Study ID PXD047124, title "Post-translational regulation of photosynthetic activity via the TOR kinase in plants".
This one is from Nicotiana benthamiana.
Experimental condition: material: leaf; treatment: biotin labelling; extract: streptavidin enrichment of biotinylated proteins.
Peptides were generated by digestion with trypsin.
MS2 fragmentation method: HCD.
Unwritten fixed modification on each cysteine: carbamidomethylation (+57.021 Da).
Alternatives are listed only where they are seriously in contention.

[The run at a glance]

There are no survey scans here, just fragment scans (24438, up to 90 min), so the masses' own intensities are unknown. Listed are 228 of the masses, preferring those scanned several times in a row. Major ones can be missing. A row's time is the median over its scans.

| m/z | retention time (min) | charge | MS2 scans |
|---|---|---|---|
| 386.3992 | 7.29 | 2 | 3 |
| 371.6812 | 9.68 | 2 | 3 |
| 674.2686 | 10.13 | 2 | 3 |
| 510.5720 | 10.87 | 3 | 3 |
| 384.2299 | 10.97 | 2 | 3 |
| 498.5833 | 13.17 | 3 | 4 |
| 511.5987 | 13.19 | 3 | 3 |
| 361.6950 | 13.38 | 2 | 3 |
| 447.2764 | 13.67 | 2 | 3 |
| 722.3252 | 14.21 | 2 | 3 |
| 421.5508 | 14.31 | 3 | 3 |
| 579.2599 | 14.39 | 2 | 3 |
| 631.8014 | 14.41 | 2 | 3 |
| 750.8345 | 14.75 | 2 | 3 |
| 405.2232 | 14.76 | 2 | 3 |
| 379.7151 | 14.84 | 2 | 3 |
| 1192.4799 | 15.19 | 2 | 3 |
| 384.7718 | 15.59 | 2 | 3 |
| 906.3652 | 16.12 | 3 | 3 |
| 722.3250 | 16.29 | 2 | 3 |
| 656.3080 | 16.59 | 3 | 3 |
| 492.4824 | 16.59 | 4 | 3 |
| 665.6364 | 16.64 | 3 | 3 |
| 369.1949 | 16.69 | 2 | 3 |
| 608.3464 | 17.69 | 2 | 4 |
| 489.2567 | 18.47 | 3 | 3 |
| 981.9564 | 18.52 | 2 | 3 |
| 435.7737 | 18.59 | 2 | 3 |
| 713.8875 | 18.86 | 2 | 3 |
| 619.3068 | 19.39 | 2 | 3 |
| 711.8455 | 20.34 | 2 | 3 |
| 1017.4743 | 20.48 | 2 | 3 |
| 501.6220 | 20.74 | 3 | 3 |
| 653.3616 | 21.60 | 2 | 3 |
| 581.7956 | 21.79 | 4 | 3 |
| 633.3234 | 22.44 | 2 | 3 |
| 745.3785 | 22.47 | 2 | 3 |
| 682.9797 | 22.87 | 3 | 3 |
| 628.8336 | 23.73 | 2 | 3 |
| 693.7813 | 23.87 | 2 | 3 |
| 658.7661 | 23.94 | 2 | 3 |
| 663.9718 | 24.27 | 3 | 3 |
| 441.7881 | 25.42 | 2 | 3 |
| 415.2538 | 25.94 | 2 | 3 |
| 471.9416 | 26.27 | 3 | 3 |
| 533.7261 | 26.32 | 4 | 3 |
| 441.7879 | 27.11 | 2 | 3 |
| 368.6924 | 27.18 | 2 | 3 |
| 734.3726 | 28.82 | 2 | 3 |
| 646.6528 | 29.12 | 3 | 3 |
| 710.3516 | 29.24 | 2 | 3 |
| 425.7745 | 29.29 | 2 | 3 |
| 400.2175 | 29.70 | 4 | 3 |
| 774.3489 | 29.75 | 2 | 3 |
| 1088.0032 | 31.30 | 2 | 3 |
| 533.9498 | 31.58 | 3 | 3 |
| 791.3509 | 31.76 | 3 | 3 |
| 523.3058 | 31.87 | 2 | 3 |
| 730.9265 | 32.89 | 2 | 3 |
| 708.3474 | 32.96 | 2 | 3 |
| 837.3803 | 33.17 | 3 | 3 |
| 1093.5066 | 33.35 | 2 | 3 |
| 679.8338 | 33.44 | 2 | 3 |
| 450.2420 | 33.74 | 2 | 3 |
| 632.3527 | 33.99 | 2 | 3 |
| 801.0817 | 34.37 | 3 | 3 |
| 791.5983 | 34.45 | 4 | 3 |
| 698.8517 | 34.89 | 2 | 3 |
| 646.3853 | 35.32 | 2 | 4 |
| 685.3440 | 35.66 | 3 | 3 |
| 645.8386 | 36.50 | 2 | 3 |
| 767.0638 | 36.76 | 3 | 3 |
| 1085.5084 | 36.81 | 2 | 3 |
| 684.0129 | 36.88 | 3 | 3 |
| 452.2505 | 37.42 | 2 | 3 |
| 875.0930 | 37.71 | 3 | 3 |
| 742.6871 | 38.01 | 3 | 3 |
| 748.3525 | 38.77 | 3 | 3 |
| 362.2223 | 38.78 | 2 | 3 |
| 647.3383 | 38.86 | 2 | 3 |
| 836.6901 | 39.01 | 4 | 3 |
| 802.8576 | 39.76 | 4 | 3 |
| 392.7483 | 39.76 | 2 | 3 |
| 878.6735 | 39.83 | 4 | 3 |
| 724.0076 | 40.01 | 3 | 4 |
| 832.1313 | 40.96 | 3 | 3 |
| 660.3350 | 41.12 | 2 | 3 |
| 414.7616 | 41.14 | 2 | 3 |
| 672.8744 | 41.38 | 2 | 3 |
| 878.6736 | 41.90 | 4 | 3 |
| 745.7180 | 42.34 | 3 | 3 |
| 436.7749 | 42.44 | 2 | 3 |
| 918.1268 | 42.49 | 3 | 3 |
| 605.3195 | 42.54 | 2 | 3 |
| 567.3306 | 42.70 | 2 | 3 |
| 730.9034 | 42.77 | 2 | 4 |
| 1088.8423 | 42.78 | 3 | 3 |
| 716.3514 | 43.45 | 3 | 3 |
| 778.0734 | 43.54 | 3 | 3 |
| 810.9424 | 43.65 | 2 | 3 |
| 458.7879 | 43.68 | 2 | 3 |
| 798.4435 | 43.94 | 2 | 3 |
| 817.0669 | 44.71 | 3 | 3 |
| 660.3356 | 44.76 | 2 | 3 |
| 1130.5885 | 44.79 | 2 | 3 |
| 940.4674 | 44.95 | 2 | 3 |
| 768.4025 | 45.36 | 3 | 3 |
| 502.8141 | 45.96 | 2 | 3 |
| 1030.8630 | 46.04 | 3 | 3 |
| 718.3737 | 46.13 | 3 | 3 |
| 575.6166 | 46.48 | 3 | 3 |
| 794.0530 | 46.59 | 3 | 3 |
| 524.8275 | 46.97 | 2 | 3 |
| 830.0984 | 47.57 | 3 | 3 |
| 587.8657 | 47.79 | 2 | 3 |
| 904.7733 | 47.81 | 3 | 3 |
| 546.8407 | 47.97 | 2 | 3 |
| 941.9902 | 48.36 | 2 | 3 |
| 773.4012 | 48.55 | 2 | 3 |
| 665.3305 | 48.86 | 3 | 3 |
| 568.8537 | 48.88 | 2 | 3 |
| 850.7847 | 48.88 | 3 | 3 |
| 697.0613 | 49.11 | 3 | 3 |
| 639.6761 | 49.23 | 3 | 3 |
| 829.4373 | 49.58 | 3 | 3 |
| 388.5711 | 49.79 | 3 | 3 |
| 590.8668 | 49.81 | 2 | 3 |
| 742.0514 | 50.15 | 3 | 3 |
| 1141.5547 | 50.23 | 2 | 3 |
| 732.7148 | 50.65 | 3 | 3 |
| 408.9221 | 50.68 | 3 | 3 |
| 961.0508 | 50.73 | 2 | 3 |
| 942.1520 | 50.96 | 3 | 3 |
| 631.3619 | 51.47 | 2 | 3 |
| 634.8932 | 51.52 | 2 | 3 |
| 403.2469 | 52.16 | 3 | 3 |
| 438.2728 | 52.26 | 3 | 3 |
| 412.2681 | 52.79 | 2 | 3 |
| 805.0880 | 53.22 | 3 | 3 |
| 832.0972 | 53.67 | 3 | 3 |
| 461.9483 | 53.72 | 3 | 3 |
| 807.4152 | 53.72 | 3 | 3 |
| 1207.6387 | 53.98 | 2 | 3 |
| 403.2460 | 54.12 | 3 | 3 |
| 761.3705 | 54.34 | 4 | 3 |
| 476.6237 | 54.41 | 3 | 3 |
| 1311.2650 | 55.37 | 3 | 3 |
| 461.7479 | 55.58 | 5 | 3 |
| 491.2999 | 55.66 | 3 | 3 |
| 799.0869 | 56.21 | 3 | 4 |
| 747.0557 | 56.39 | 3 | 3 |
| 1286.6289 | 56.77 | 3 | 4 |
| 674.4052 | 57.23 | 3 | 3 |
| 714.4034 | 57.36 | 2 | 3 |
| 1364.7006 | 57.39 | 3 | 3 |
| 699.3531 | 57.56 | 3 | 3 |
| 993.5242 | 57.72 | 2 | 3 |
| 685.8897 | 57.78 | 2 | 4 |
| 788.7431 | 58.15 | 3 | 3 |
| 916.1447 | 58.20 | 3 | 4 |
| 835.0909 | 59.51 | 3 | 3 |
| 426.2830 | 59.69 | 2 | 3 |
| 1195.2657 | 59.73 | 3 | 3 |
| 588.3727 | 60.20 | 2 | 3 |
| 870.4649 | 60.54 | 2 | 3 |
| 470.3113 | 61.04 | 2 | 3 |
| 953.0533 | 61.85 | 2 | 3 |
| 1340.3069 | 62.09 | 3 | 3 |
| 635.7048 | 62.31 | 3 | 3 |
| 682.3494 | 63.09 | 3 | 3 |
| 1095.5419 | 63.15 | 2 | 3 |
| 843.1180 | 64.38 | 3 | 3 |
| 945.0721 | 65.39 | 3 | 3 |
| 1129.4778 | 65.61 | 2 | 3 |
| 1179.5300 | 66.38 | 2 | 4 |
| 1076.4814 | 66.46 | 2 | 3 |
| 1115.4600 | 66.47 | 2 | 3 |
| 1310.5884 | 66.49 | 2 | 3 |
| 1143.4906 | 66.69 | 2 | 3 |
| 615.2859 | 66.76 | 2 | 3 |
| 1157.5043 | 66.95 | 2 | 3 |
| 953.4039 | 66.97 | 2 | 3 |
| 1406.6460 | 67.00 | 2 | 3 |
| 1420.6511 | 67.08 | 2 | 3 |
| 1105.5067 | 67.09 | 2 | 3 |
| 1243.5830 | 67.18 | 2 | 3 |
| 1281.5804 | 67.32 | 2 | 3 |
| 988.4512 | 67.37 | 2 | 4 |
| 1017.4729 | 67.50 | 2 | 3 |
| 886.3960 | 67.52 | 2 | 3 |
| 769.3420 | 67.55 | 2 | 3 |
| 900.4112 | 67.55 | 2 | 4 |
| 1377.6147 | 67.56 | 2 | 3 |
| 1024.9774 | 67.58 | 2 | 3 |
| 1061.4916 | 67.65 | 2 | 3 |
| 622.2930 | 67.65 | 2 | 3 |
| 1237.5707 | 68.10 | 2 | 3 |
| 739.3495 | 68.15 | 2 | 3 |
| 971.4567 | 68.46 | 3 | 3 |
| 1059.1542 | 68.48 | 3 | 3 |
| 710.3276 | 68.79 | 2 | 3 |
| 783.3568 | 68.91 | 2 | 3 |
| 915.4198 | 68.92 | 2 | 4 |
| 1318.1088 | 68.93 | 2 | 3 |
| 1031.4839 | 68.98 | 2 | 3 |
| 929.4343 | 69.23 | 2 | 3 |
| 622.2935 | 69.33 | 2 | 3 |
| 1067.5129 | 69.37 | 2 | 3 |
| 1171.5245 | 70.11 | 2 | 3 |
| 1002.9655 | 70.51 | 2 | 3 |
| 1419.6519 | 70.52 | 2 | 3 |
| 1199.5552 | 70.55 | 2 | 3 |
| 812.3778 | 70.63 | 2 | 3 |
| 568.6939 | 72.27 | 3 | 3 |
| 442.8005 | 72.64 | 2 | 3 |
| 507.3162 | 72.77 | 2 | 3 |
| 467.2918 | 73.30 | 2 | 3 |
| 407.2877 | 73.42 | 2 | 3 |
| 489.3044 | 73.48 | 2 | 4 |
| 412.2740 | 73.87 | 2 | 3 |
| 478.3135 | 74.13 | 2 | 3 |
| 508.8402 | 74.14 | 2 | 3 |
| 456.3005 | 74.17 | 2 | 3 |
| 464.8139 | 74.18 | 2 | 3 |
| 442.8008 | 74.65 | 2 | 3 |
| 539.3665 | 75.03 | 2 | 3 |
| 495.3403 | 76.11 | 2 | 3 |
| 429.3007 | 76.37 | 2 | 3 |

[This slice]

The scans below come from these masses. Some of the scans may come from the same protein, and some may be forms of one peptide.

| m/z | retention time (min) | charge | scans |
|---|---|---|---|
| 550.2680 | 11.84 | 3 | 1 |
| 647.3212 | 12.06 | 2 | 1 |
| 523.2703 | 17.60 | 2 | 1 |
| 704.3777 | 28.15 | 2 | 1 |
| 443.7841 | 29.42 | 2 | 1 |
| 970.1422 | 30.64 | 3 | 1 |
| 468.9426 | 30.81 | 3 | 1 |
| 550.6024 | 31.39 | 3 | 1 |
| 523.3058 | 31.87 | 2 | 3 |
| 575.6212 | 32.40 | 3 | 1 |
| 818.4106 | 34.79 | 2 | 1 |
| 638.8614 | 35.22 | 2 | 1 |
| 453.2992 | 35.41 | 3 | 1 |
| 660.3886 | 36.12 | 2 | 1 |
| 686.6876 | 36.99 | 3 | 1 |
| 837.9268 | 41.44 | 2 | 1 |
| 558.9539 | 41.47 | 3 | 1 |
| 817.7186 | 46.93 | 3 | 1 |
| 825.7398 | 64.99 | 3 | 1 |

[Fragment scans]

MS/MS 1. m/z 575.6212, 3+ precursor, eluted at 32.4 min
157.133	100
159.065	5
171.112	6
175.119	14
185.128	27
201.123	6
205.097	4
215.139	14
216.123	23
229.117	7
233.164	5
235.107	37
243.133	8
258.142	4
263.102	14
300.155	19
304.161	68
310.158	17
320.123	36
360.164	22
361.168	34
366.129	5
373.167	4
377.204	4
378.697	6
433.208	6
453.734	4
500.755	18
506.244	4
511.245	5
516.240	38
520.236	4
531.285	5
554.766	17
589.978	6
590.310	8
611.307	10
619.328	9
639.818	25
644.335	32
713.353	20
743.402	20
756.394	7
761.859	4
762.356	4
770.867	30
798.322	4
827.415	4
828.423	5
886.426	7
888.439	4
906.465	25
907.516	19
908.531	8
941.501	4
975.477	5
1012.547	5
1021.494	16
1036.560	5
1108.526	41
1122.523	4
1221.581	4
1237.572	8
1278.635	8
Peaks accounted for:
m/z 175.12: y(1) +R
m/z 304.16: y(2) +E
m/z 516.24: y(4) +PD
m/z 644.34: y(5) +K
m/z 743.40: y(6) +V
m/z 906.47: y(7) +Y
m/z 453.73: y(7)++
m/z 1021.49: y(8) +D
m/z 511.25: y(8)++
m/z 1108.53: y(9) +S
m/z 554.77: y(9)++
m/z 611.31: y(10)++ +L
m/z 1278.64: y(11) +G
m/z 639.82: y(11)++
m/z 713.35: y(12)++ +F
m/z 770.87: y(13)++ +D
m/z 827.42: y(14)++ +I
m/z 185.13: b(2) +AI
m/z 300.16: b(3) +D
m/z 761.86: y(13)-H2O++
m/z 762.36: y(13)-NH3++
m/z 157.13: a(2)
m/z 171.11: int(GL)
m/z 201.12: int(LS)
m/z 205.10: int(FG)
m/z 229.12: int(ID)
m/z 235.11: int(DF-CO)
m/z 258.14: int(GLS)
m/z 263.10: int(DF)
m/z 320.12: int(DFG)
m/z 366.13: int(SDY)
m/z 433.21: int(IDFG)
Leading candidate: AIDFGLSDYVKPDER
Chance of being right: 99%
Could also be: none

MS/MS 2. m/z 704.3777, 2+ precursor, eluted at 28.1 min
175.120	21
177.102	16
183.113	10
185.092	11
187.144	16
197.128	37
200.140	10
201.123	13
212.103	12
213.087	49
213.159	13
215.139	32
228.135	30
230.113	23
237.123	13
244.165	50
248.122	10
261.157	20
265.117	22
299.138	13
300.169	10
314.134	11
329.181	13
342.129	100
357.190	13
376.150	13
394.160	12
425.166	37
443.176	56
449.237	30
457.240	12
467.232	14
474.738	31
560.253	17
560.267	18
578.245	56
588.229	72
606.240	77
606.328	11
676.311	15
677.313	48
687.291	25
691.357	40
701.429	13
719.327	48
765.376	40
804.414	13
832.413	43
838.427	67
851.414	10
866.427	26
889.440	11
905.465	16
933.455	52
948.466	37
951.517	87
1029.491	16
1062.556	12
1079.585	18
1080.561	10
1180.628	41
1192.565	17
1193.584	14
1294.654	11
Peaks accounted for:
m/z 261.16: y(2) +NK
m/z 449.24: y(4) +ST
m/z 691.36: y(6) +LE
m/z 838.43: y(7) +F
m/z 951.52: y(8) +L
m/z 1079.59: y(9) +Q
m/z 1180.63: y(10) +T
m/z 1294.65: y(11) +N
m/z 228.14: b(2) +IN
m/z 329.18: b(3) +T
m/z 457.24: b(4) +Q
m/z 560.27: y(5)-H2O
m/z 1062.56: y(9)-NH3
m/z 200.14: a(2)
Leading candidate: INTQLFLESTNK
Chance of being right: 99%
Could also be: none

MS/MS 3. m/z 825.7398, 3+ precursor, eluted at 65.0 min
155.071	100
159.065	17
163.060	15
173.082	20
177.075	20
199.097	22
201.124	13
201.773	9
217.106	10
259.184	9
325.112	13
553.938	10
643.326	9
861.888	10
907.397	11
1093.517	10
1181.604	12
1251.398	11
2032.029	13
Peaks accounted for: none made
Leading candidate: no peptide assigned

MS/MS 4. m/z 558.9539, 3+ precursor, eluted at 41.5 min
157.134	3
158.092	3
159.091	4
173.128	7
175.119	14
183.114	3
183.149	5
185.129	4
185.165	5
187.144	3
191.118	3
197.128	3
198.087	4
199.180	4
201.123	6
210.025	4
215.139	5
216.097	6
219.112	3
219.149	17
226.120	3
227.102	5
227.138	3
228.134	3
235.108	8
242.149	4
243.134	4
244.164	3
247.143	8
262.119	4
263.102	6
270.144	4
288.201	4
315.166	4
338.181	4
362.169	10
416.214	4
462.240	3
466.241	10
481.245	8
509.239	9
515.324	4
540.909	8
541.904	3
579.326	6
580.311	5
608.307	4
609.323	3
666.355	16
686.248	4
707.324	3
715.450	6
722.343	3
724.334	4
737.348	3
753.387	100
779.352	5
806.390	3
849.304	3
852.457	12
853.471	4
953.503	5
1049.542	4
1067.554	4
Peaks accounted for:
m/z 175.12: y(1) +R
m/z 338.18: y(2) +Y
m/z 466.24: y(3) +Q
m/z 579.33: y(4) +L
m/z 666.36: y(5) +S
m/z 753.39: y(6) +S
m/z 852.46: y(7) +V
m/z 953.50: y(8) +T
m/z 1067.55: y(9) +N
m/z 247.14: b(2) +VF
m/z 362.17: b(3) +D
m/z 509.24: b(4) +F
m/z 608.31: b(5) +V
m/z 722.34: b(6) +N
m/z 158.09: y(1)-NH3
m/z 1049.54: y(9)-H2O
m/z 219.15: a(2)
m/z 481.25: a(4)
m/z 580.31: a(5)
m/z 173.13: int(TV-CO)
m/z 183.11: int(TV-H2O)
m/z 198.09: int(NT-H2O)
m/z 201.12: int(TV)
m/z 216.10: int(NT)
m/z 235.11: int(FD-CO)
m/z 242.15: int(LQ)
m/z 263.10: int(FD)
m/z 315.17: int(VNT)
m/z 416.21: int(SSLQ)
Leading candidate: VFDFVNTVSSLQYR
Chance of being right: 99%
Could also be: none

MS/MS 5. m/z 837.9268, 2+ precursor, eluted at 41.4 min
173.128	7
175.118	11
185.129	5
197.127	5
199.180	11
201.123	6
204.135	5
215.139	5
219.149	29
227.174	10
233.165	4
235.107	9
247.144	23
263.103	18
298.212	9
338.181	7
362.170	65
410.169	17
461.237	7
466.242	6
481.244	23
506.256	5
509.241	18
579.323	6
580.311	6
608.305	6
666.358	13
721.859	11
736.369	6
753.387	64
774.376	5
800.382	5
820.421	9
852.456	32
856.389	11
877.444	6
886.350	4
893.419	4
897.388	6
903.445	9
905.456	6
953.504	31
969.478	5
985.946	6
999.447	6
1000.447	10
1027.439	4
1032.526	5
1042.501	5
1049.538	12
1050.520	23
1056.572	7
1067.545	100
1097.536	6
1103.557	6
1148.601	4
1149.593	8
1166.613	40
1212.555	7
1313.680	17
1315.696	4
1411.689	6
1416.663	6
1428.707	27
Same neutral mass as scan 4, in a different charge state and at about the same time. Recurring here: scan 4's y(2), y(3), y(4), y(5), y(6), y(7), y(8) and y(9).
Peaks accounted for:
m/z 175.12: y(1) +R
m/z 338.18: y(2) +Y
m/z 466.24: y(3) +Q
m/z 579.32: y(4) +L
m/z 666.36: y(5) +S
m/z 753.39: y(6) +S
m/z 852.46: y(7) +V
m/z 953.50: y(8) +T
m/z 1067.55: y(9) +N
m/z 1166.61: y(10) +V
m/z 1313.68: y(11) +F
m/z 1428.71: y(12) +D
m/z 247.14: b(2) +VF
m/z 362.17: b(3) +D
m/z 509.24: b(4) +F
m/z 608.31: b(5) +V
m/z 1049.54: y(9)-H2O
m/z 1050.52: y(9)-NH3
m/z 1148.60: y(10)-H2O
m/z 1149.59: y(10)-NH3
m/z 1411.69: y(12)-NH3
m/z 219.15: a(2)
m/z 481.24: a(4)
m/z 580.31: a(5)
m/z 173.13: int(TV-CO)
m/z 201.12: int(TV)
m/z 235.11: int(FD-CO)
m/z 263.10: int(FD)
m/z 410.17: int(FDF)
Leading candidate: VFDFVNTVSSLQYR
Chance of being right: 99%
Could also be: none

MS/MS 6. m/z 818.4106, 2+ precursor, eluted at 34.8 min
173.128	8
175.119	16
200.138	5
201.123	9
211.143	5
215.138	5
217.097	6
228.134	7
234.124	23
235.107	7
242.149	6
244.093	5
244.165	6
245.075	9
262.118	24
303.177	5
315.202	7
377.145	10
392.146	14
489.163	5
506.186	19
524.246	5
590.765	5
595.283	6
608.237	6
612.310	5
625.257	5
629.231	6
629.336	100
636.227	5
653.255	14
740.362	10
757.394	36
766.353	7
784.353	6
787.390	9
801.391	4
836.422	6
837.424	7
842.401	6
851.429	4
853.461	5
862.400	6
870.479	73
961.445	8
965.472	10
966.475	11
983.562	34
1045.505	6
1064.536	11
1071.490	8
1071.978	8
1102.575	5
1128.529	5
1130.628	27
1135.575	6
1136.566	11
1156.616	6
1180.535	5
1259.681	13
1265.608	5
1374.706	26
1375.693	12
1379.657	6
Peaks accounted for:
m/z 175.12: y(1) +R
m/z 303.18: y(2) +Q
m/z 629.34: y(5) +PQT
m/z 757.39: y(6) +Q
m/z 870.48: y(7) +L
m/z 983.56: y(8) +I
m/z 1130.63: y(9) +F
m/z 1259.68: y(10) +E
m/z 1374.71: y(11) +D
m/z 262.12: b(2) +NF
m/z 377.15: b(3) +D
m/z 506.19: b(4) +E
m/z 653.26: b(5) +F
m/z 612.31: y(5)-NH3
m/z 740.36: y(6)-NH3
m/z 489.16: b(4)-NH3
m/z 636.23: b(5)-NH3
m/z 862.40: b(7)-NH3
m/z 234.12: a(2)
m/z 625.26: a(5)
m/z 242.15: int(LQ)
m/z 245.08: int(DE)
m/z 392.15: int(FDE)
Leading candidate: NFDEFILQPQTQR
Chance of being right: 99%
Could also be: none

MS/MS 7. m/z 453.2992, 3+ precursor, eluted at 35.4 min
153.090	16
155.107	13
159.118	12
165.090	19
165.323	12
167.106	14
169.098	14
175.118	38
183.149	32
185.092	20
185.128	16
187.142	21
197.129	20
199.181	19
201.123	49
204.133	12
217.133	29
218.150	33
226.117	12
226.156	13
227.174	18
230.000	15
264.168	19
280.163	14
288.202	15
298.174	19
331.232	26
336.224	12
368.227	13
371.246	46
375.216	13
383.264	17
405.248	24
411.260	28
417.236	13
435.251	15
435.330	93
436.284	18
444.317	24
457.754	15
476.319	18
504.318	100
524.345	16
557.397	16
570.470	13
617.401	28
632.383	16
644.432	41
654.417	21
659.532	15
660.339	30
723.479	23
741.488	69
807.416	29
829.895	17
Peaks accounted for:
m/z 218.15: y(2) +AK
m/z 331.23: y(3) +I
m/z 444.32: y(4) +I
m/z 557.40: y(5) +L
m/z 644.43: y(6) +S
m/z 741.49: y(7) +P
m/z 371.25: y(7)++
m/z 405.25: b(3) +KYI
m/z 504.32: b(4) +V
m/z 617.40: b(5) +L
m/z 201.12: y(2)-NH3
m/z 723.48: y(7)-H2O
m/z 264.17: a(2)
m/z 476.32: a(4)
m/z 280.16: int(LPS-H2O)
m/z 298.17: int(LPS)
m/z 411.26: int(LPSL)
m/z 524.35: int(PSLII)
Leading candidate: KYIVLPSLIIAK
Chance of being right: 99%
Could also be: none

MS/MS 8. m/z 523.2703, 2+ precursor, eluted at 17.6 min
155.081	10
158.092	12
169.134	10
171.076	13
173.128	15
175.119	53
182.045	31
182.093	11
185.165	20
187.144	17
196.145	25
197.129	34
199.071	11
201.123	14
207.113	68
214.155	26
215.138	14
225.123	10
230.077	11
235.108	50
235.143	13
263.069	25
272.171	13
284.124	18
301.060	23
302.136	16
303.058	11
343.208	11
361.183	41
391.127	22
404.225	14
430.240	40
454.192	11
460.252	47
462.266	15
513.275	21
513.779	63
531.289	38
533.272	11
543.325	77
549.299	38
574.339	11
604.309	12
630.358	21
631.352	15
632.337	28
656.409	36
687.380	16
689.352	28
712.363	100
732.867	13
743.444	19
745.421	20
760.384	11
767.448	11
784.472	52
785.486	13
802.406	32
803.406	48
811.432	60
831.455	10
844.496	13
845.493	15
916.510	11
Peaks accounted for:
m/z 175.12: y(1) +R
m/z 462.27: y(4) +SSL
m/z 549.30: y(5) +S
m/z 712.36: y(6) +Y
m/z 811.43: y(7) +V
m/z 235.11: b(2) +AY
m/z 158.09: y(1)-NH3
m/z 531.29: y(5)-H2O
m/z 207.11: a(2)
Leading candidate: AYVYSSSLR
Chance of being right: 90%
Could also be: none
Looks chimeric with: QLDNIVGER (2+, m/z 522.28): y(3) 361.18, y(4) 460.25, y(6) 687.38, y(7) 802.41

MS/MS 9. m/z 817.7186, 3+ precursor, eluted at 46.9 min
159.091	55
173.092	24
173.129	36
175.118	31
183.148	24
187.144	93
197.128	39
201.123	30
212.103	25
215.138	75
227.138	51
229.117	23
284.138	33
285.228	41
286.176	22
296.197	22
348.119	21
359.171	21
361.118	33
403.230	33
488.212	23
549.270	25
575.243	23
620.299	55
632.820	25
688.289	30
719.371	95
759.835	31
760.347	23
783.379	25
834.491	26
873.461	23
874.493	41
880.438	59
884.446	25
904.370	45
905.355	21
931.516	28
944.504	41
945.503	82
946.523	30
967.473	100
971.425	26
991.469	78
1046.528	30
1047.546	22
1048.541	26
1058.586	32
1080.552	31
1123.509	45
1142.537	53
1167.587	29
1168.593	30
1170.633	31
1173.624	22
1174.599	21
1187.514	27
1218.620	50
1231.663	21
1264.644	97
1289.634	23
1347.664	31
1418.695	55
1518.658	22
Peaks accounted for:
m/z 197.13: y(3)++ +FVK
m/z 880.44: y(8)
m/z 967.47: y(9) +S
m/z 1080.55: y(10) +L
m/z 1167.59: y(11) +S
m/z 1264.64: y(12) +P
m/z 632.82: y(12)++
m/z 575.24: b(5)
m/z 904.37: b(8) +EEA
m/z 1187.51: b(10) +PW
m/z 359.17: int(PNF)
m/z 488.21: int(PNFE)
m/z 688.29: int(PNFEEA)
m/z 159.09: imm. W
m/z 1168.59: y(11) 13C
Leading candidate: TDPNFEEAPWPSLSSDAVDFVK
Chance of being right: 90%
Could also be: none
Looks chimeric with: TIAECLADELINAAK (2+, m/z 816.42): b(2) 215.14, b(3) 286.18, y(4) 403.23, y(8) 873.46, y(9) 944.50

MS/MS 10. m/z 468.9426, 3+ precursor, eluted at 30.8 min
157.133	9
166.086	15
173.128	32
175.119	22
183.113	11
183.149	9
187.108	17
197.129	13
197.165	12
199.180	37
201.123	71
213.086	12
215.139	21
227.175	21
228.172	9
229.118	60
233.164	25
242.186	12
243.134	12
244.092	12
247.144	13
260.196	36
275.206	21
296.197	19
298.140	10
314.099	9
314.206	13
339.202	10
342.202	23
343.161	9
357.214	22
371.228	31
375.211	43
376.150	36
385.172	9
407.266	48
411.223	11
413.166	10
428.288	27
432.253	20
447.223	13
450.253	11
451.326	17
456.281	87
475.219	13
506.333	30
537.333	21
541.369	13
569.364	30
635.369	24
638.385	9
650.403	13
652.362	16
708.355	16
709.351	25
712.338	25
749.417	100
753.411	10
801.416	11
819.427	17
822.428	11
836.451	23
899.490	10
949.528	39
Peaks accounted for:
m/z 260.20: y(2) +IK
m/z 407.27: y(3) +F
m/z 506.33: y(4) +V
m/z 635.37: y(5) +E
m/z 749.42: y(6) +N
m/z 375.21: y(6)++
m/z 836.45: y(7) +S
m/z 949.53: y(8) +L
m/z 242.19: b(2) +KL
m/z 357.21: b(3) +D
m/z 456.28: b(4) +V
m/z 569.36: b(5) +L
m/z 899.49: b(8) +SNE
m/z 450.25: b(8)++
m/z 819.43: y(7)-NH3
m/z 339.20: b(3)-H2O
m/z 638.39: b(6)-H2O
m/z 753.41: b(7)-NH3
m/z 428.29: a(4)
m/z 541.37: a(5)
m/z 343.16: int(NEV)
Leading candidate: KLDVLSNEVFIK
Chance of being right: 99%
Could also be: none

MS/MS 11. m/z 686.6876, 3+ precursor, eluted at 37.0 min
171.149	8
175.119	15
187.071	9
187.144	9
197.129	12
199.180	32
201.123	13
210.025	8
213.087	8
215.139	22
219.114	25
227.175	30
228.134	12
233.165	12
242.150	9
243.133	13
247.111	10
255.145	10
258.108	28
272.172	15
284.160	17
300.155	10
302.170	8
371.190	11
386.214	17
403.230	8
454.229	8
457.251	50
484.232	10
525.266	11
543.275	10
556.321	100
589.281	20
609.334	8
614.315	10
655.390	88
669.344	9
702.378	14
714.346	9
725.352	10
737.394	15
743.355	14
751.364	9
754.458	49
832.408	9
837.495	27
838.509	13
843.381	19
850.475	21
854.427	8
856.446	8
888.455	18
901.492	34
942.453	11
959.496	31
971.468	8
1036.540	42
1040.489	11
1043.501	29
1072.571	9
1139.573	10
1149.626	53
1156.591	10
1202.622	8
Peaks accounted for:
m/z 175.12: y(1) +R
m/z 272.17: y(2) +P
m/z 386.21: y(3) +N
m/z 457.25: y(4) +A
m/z 556.32: y(5) +V
m/z 655.39: y(6) +V
m/z 754.46: y(7) +V
m/z 901.49: y(8) +M(+15.99)
m/z 1202.62: y(11) +DSV
m/z 258.11: b(3) +AGE
m/z 371.19: b(4) +L
m/z 543.28: b(6) +TA
m/z 614.32: b(7) +A
m/z 743.36: b(8) +E
m/z 856.45: b(9) +L
m/z 971.47: b(10) +D
m/z 255.15: y(2)-NH3
m/z 837.50: y(8)-CH4SO
m/z 454.23: b(5)-H2O
m/z 525.27: b(6)-H2O
m/z 725.35: b(8)-H2O
m/z 1040.49: b(11)-H2O
m/z 187.07: int(GE)
m/z 187.14: int(LT-CO)
m/z 197.13: int(LT-H2O)
m/z 215.14: int(LT)
m/z 243.13: int(EL)
m/z 247.11: int(VM(+15.99))
m/z 300.16: int(GEL)
Leading candidate: AGELTAAELDSVM(+15.99)VVVANPR
Chance of being right: 99%
Could also be: none

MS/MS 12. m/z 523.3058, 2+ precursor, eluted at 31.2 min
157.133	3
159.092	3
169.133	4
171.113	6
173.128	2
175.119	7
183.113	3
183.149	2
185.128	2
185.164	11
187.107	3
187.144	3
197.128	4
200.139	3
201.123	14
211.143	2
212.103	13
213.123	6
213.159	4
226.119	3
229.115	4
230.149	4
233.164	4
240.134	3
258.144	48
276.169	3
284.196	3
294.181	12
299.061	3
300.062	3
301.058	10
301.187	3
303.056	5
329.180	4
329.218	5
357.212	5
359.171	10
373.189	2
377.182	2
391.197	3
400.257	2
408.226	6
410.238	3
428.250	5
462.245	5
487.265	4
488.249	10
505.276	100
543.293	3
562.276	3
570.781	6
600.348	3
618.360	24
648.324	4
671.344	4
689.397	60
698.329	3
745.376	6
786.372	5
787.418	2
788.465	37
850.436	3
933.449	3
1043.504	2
Peaks accounted for:
m/z 294.18: y(2) +FK
m/z 408.23: y(3) +N
m/z 505.28: y(4) +P
m/z 618.36: y(5) +L
m/z 689.40: y(6) +A
m/z 788.47: y(7) +V
m/z 258.14: b(3) +SGL
m/z 357.21: b(4) +V
m/z 428.25: b(5) +A
m/z 276.17: y(2)-H2O
m/z 391.20: y(3)-NH3
m/z 487.27: y(4)-H2O
m/z 488.25: y(4)-NH3
m/z 240.13: b(3)-H2O
m/z 410.24: b(5)-H2O
m/z 230.15: a(3)
m/z 329.22: a(4)
m/z 400.26: a(5)
m/z 157.13: int(AL-CO)
m/z 171.11: int(GL)
m/z 183.15: int(LP-CO)
m/z 185.13: int(AL)
m/z 185.16: int(LV-CO)
m/z 211.14: int(LP)
m/z 212.10: int(PN)
m/z 213.16: int(LV)
m/z 284.20: int(LVA)
m/z 359.17: int(PNF)
Leading candidate: SGLVALPNFK
Chance of being right: 99%
Could also be: none

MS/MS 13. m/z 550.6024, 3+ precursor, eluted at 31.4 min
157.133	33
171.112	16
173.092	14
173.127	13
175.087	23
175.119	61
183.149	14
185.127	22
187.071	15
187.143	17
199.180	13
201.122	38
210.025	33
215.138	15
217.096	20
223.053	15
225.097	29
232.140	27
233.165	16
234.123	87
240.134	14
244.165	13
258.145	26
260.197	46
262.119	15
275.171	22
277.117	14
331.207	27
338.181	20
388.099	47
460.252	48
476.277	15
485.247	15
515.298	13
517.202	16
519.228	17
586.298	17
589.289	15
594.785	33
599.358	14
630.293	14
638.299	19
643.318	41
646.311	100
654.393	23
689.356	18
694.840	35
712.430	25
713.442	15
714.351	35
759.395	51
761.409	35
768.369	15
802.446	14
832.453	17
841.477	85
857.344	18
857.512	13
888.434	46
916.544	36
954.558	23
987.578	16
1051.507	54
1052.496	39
Peaks accounted for:
m/z 175.12: y(1) +R
m/z 232.14: y(2) +G
m/z 331.21: y(3) +V
m/z 460.25: y(4) +E
m/z 589.29: y(5) +E
m/z 646.31: y(6) +G
m/z 759.40: y(7) +L
m/z 888.43: y(8) +E
m/z 1051.51: y(9) +Y
m/z 594.79: y(10)++ +H
m/z 638.30: y(11)++ +S
m/z 694.84: y(12)++ +L
m/z 768.37: y(13)++ +F
m/z 262.12: b(2) +NF
m/z 234.12: a(2)
m/z 338.18: int(LSH)
m/z 485.25: int(FLSH)
m/z 517.20: int(SHYE)
Leading candidate: NFLSHYELGEEVGR
Chance of being right: 99%
Could also be: none

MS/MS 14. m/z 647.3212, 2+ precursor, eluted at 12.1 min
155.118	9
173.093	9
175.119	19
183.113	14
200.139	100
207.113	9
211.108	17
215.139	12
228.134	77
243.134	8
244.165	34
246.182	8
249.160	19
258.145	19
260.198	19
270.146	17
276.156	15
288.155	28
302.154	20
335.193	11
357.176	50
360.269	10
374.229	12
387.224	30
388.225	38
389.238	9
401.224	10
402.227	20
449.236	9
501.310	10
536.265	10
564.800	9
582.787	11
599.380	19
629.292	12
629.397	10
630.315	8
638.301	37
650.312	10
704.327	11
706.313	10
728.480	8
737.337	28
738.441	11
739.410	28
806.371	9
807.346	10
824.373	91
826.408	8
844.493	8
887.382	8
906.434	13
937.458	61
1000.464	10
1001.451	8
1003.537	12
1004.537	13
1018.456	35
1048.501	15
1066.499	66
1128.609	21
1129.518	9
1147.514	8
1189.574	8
Peaks accounted for:
m/z 335.19: y(3) +TSK
m/z 449.24: y(4) +N
m/z 536.27: y(5) +S
m/z 650.31: y(6) +N
m/z 737.34: y(7) +S
m/z 824.37: y(8) +S
m/z 937.46: y(9) +I
m/z 1066.50: y(10) +E
m/z 228.13: b(2) +NL
m/z 357.18: b(3) +E
m/z 1147.51: b(11)
m/z 806.37: y(8)-H2O
m/z 807.35: y(8)-NH3
m/z 1048.50: y(10)-H2O
m/z 211.11: b(2)-NH3
m/z 1129.52: b(11)-H2O
m/z 200.14: a(2)
m/z 215.14: int(LE-CO)
m/z 243.13: int(LE)
m/z 270.15: int(ISS-H2O)
m/z 288.16: int(ISS)
Leading candidate: NLEISSNSNTSK
Chance of being right: 90%
Could also be: none

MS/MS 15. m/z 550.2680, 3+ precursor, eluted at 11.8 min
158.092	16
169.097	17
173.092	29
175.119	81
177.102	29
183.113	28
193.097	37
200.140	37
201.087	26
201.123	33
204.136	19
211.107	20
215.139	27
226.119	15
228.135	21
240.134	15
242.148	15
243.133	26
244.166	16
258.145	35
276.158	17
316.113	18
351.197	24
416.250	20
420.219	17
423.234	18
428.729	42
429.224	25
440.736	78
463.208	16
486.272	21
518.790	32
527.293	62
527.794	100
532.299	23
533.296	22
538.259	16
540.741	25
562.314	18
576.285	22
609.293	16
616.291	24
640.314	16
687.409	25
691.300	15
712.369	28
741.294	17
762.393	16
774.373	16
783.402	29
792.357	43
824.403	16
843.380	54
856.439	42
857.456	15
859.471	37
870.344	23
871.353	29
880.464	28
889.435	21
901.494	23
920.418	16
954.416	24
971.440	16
Peaks accounted for:
m/z 416.25: y(4)
m/z 576.29: y(5) +C
m/z 691.30: y(6) +D
m/z 792.36: y(7) +T
m/z 920.42: y(8) +Q
m/z 228.14: b(2) +NI
m/z 616.29: b(5) +HHN
m/z 429.22: b(7)++ +LQ
m/z 201.12: y(2)-NH3
m/z 211.11: b(2)-NH3
m/z 420.22: b(7)-H2O++
m/z 200.14: a(2)
Leading candidate: NIHHNLQTDCPTAK
Chance of being right: 99%
Could also be: none

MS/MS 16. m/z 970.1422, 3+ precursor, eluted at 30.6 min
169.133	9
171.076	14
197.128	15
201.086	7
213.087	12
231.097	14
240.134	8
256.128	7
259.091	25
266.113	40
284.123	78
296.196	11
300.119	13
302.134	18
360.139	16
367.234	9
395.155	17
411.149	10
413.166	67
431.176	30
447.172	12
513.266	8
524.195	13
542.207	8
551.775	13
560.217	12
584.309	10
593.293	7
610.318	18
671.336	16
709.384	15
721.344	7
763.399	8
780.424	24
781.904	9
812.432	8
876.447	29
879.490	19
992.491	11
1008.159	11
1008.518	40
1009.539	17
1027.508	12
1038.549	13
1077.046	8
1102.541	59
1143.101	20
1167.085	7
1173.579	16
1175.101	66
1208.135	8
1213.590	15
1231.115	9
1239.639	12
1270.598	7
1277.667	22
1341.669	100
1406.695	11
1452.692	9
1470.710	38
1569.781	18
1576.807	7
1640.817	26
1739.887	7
Peaks accounted for: none made
Leading candidate: unknown

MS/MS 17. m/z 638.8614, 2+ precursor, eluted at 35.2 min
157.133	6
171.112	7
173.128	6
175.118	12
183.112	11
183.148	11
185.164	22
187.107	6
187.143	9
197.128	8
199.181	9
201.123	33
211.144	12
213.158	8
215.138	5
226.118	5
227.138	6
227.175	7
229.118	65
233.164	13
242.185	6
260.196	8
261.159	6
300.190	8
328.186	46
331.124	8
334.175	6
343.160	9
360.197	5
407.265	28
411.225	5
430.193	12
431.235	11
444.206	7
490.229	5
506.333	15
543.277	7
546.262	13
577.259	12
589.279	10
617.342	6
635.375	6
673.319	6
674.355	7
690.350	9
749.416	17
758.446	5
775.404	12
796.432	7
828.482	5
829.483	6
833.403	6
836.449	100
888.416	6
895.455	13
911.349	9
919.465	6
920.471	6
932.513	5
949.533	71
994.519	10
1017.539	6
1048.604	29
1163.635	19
Against scan 10, this peptide measures about 128.10 Da lighter. The peaks in common include that scan's y(2), y(3), y(4), y(5), y(6), y(7) and y(8). Shifted by that mass: scan 10's b(3) to 229.12 (b(2) here), b(4) to 328.19 (b(3) here).
Peaks accounted for:
m/z 260.20: y(2) +IK
m/z 407.27: y(3) +F
m/z 506.33: y(4) +V
m/z 635.38: y(5) +E
m/z 749.42: y(6) +N
m/z 836.45: y(7) +S
m/z 949.53: y(8) +L
m/z 1048.60: y(9) +V
m/z 1163.64: y(10) +D
m/z 229.12: b(2) +LD
m/z 328.19: b(3) +V
m/z 242.19: y(2)-H2O
m/z 932.51: y(8)-NH3
m/z 201.12: a(2)
m/z 300.19: a(3)
m/z 185.16: int(VL-CO)
m/z 213.16: int(VL)
m/z 233.16: int(FI-CO)
m/z 261.16: int(FI)
m/z 331.12: int(SNE)
m/z 343.16: int(NEV)
m/z 430.19: int(SNEV)
m/z 444.21: int(LSNE)
m/z 490.23: int(NEVF)
Leading candidate: LDVLSNEVFIK
Chance of being right: 99%
Could also be: none

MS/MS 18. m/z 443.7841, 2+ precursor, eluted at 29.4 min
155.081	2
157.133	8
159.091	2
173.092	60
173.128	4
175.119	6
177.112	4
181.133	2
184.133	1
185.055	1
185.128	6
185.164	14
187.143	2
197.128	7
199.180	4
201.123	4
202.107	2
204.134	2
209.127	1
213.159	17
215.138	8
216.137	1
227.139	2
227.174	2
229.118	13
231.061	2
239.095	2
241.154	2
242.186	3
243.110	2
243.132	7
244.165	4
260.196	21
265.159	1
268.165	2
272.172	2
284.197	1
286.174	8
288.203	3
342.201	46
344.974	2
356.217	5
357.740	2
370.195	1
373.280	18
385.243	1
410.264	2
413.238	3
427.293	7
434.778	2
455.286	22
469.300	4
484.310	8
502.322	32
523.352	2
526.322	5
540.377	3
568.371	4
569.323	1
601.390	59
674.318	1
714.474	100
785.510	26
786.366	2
Peaks accounted for:
m/z 260.20: y(2) +LK
m/z 373.28: y(3) +L
m/z 601.39: y(5) +DI
m/z 714.47: y(6) +L
m/z 357.74: y(6)++
m/z 785.51: y(7) +A
m/z 173.09: b(2) +TA
m/z 286.17: b(3) +L
m/z 242.19: y(2)-H2O
m/z 155.08: b(2)-H2O
m/z 268.17: b(3)-H2O
m/z 434.78: prec-H2O++
m/z 157.13: int(AL-CO)
m/z 185.13: int(AL)
m/z 199.18: int(IL-CO)
m/z 201.12: int(LD-CO)
m/z 227.17: int(IL)
m/z 229.12: int(LD)
m/z 342.20: int(LDI)
m/z 413.24: int(ALDI)
m/z 455.29: int(LDIL)
Leading candidate: TALDILLK
Chance of being right: 99%
Could also be: none

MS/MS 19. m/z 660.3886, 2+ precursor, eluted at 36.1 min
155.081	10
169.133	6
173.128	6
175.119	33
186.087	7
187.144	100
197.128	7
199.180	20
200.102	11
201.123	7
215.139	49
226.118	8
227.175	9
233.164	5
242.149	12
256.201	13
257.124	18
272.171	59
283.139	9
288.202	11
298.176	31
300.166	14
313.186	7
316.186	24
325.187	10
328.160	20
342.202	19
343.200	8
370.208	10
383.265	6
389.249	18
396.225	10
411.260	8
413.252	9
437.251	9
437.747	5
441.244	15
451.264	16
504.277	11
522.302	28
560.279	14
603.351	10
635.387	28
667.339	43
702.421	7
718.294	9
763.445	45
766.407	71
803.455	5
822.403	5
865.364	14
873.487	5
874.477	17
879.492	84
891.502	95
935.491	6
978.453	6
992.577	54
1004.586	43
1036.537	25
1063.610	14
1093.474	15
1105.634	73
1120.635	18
Peaks accounted for:
m/z 175.12: y(1) +R
m/z 288.20: y(2) +L
m/z 451.26: y(3) +Y
m/z 522.30: y(4) +A
m/z 635.39: y(5) +L
m/z 763.45: y(6) +Q
m/z 891.50: y(7) +Q
m/z 1004.59: y(8) +I
m/z 1105.63: y(9) +T
m/z 215.14: b(2) +TL
m/z 316.19: b(3) +T
m/z 874.48: y(7)-NH3
m/z 197.13: b(2)-H2O
m/z 298.18: b(3)-H2O
m/z 411.26: b(4)-H2O
m/z 187.14: a(2)
m/z 242.15: int(IQ)
m/z 313.19: int(QLA)
m/z 370.21: int(IQQ)
Leading candidate: TLTIQQLAYLR
Chance of being right: 99%
Could also be: none
Looks chimeric with: GAAGALLVYDITR (2+, m/z 660.37): b(3) 200.10, b(4) 257.12, b(5) 328.16, y(3) 389.25, b(6) 441.24, y(4) 504.28, y(5) 667.34, y(6) 766.41, y(7) 879.49, y(8) 992.58, y(9) 1063.61, y(10) 1120.64

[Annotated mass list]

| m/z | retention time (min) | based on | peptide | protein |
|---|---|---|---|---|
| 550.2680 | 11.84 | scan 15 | NIHHNLQTDCPTAK | Uncharacterized protein LOC107781557 (A0A1S3YZL7) |
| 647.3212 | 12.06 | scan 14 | NLEISSNSNTSK | TIC214 |
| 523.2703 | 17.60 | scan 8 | AYVYSSSLR | non-specific serine/threonine protein kinase (A0A1U7VGE9) |
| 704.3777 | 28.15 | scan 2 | INTQLFLESTNK | TIC214 |
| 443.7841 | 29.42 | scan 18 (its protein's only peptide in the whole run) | TALDILLK | Topless-related protein 1-like (A0A1U7WV94) (rests on one peptide) |
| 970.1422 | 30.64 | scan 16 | no label | - |
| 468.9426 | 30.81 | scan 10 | KLDVLSNEVFIK | Fructose-1,6-bisphosphatase, cytosolic (A0A1S4BE66) |
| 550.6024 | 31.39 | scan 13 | NFLSHYELGEEVGR | non-specific serine/threonine protein kinase (A0A1U7VGE9) |
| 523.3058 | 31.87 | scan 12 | SGLVALPNFK | a variant or close relative of non-specific serine/threonine protein kinase (A0A1U7VGE9) |
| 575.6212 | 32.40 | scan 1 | AIDFGLSDYVKPDER | non-specific serine/threonine protein kinase (A0A1U7VGE9) |
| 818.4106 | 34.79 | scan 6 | NFDEFILQPQTQR | TIC214 |
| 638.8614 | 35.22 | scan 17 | LDVLSNEVFIK | Fructose-1,6-bisphosphatase, cytosolic (A0A1S4BE66) |
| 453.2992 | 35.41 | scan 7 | KYIVLPSLIIAK | TIC214 |
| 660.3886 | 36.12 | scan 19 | TLTIQQLAYLR | non-specific serine/threonine protein kinase (A0A1U7VGE9) |
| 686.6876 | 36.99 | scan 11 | AGELTAAELDSVM(+15.99)VVVANPR | 40S ribosomal protein S18-like (A0A1U7XCT8) |
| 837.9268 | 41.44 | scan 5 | VFDFVNTVSSLQYR | non-specific serine/threonine protein kinase (A0A1U7VGE9) |
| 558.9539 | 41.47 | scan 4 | VFDFVNTVSSLQYR | non-specific serine/threonine protein kinase (A0A1U7VGE9) |
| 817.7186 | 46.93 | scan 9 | TDPNFEEAPWPSLSSDAVDFVK | non-specific serine/threonine protein kinase (A0A1U7VGE9) |
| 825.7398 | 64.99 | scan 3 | no label | - |

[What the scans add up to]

- Scans 1, 4, 5, 8, 9, 12, 13 and 19: 7 peptides of non-specific serine/threonine protein kinase (LOC104213575, A0A1U7VGE9, Nicotiana sylvestris) or of its close relatives.
- Scans 2, 6, 7 and 14: 4 peptides of Protein TIC 214 (TIC214, Q3C1P6, Nicotiana sylvestris). These scans cover residues 851-862, 1169-1180, 1399-1410 and 1772-1784 of its 1901 residues.
- Scans 10 and 17: 2 peptides of Fructose-1,6-bisphosphatase, cytosolic (LOC107807379, A0A1S4BE66, Nicotiana tabacum). These scans cover residues 75-86 of its 340 residues.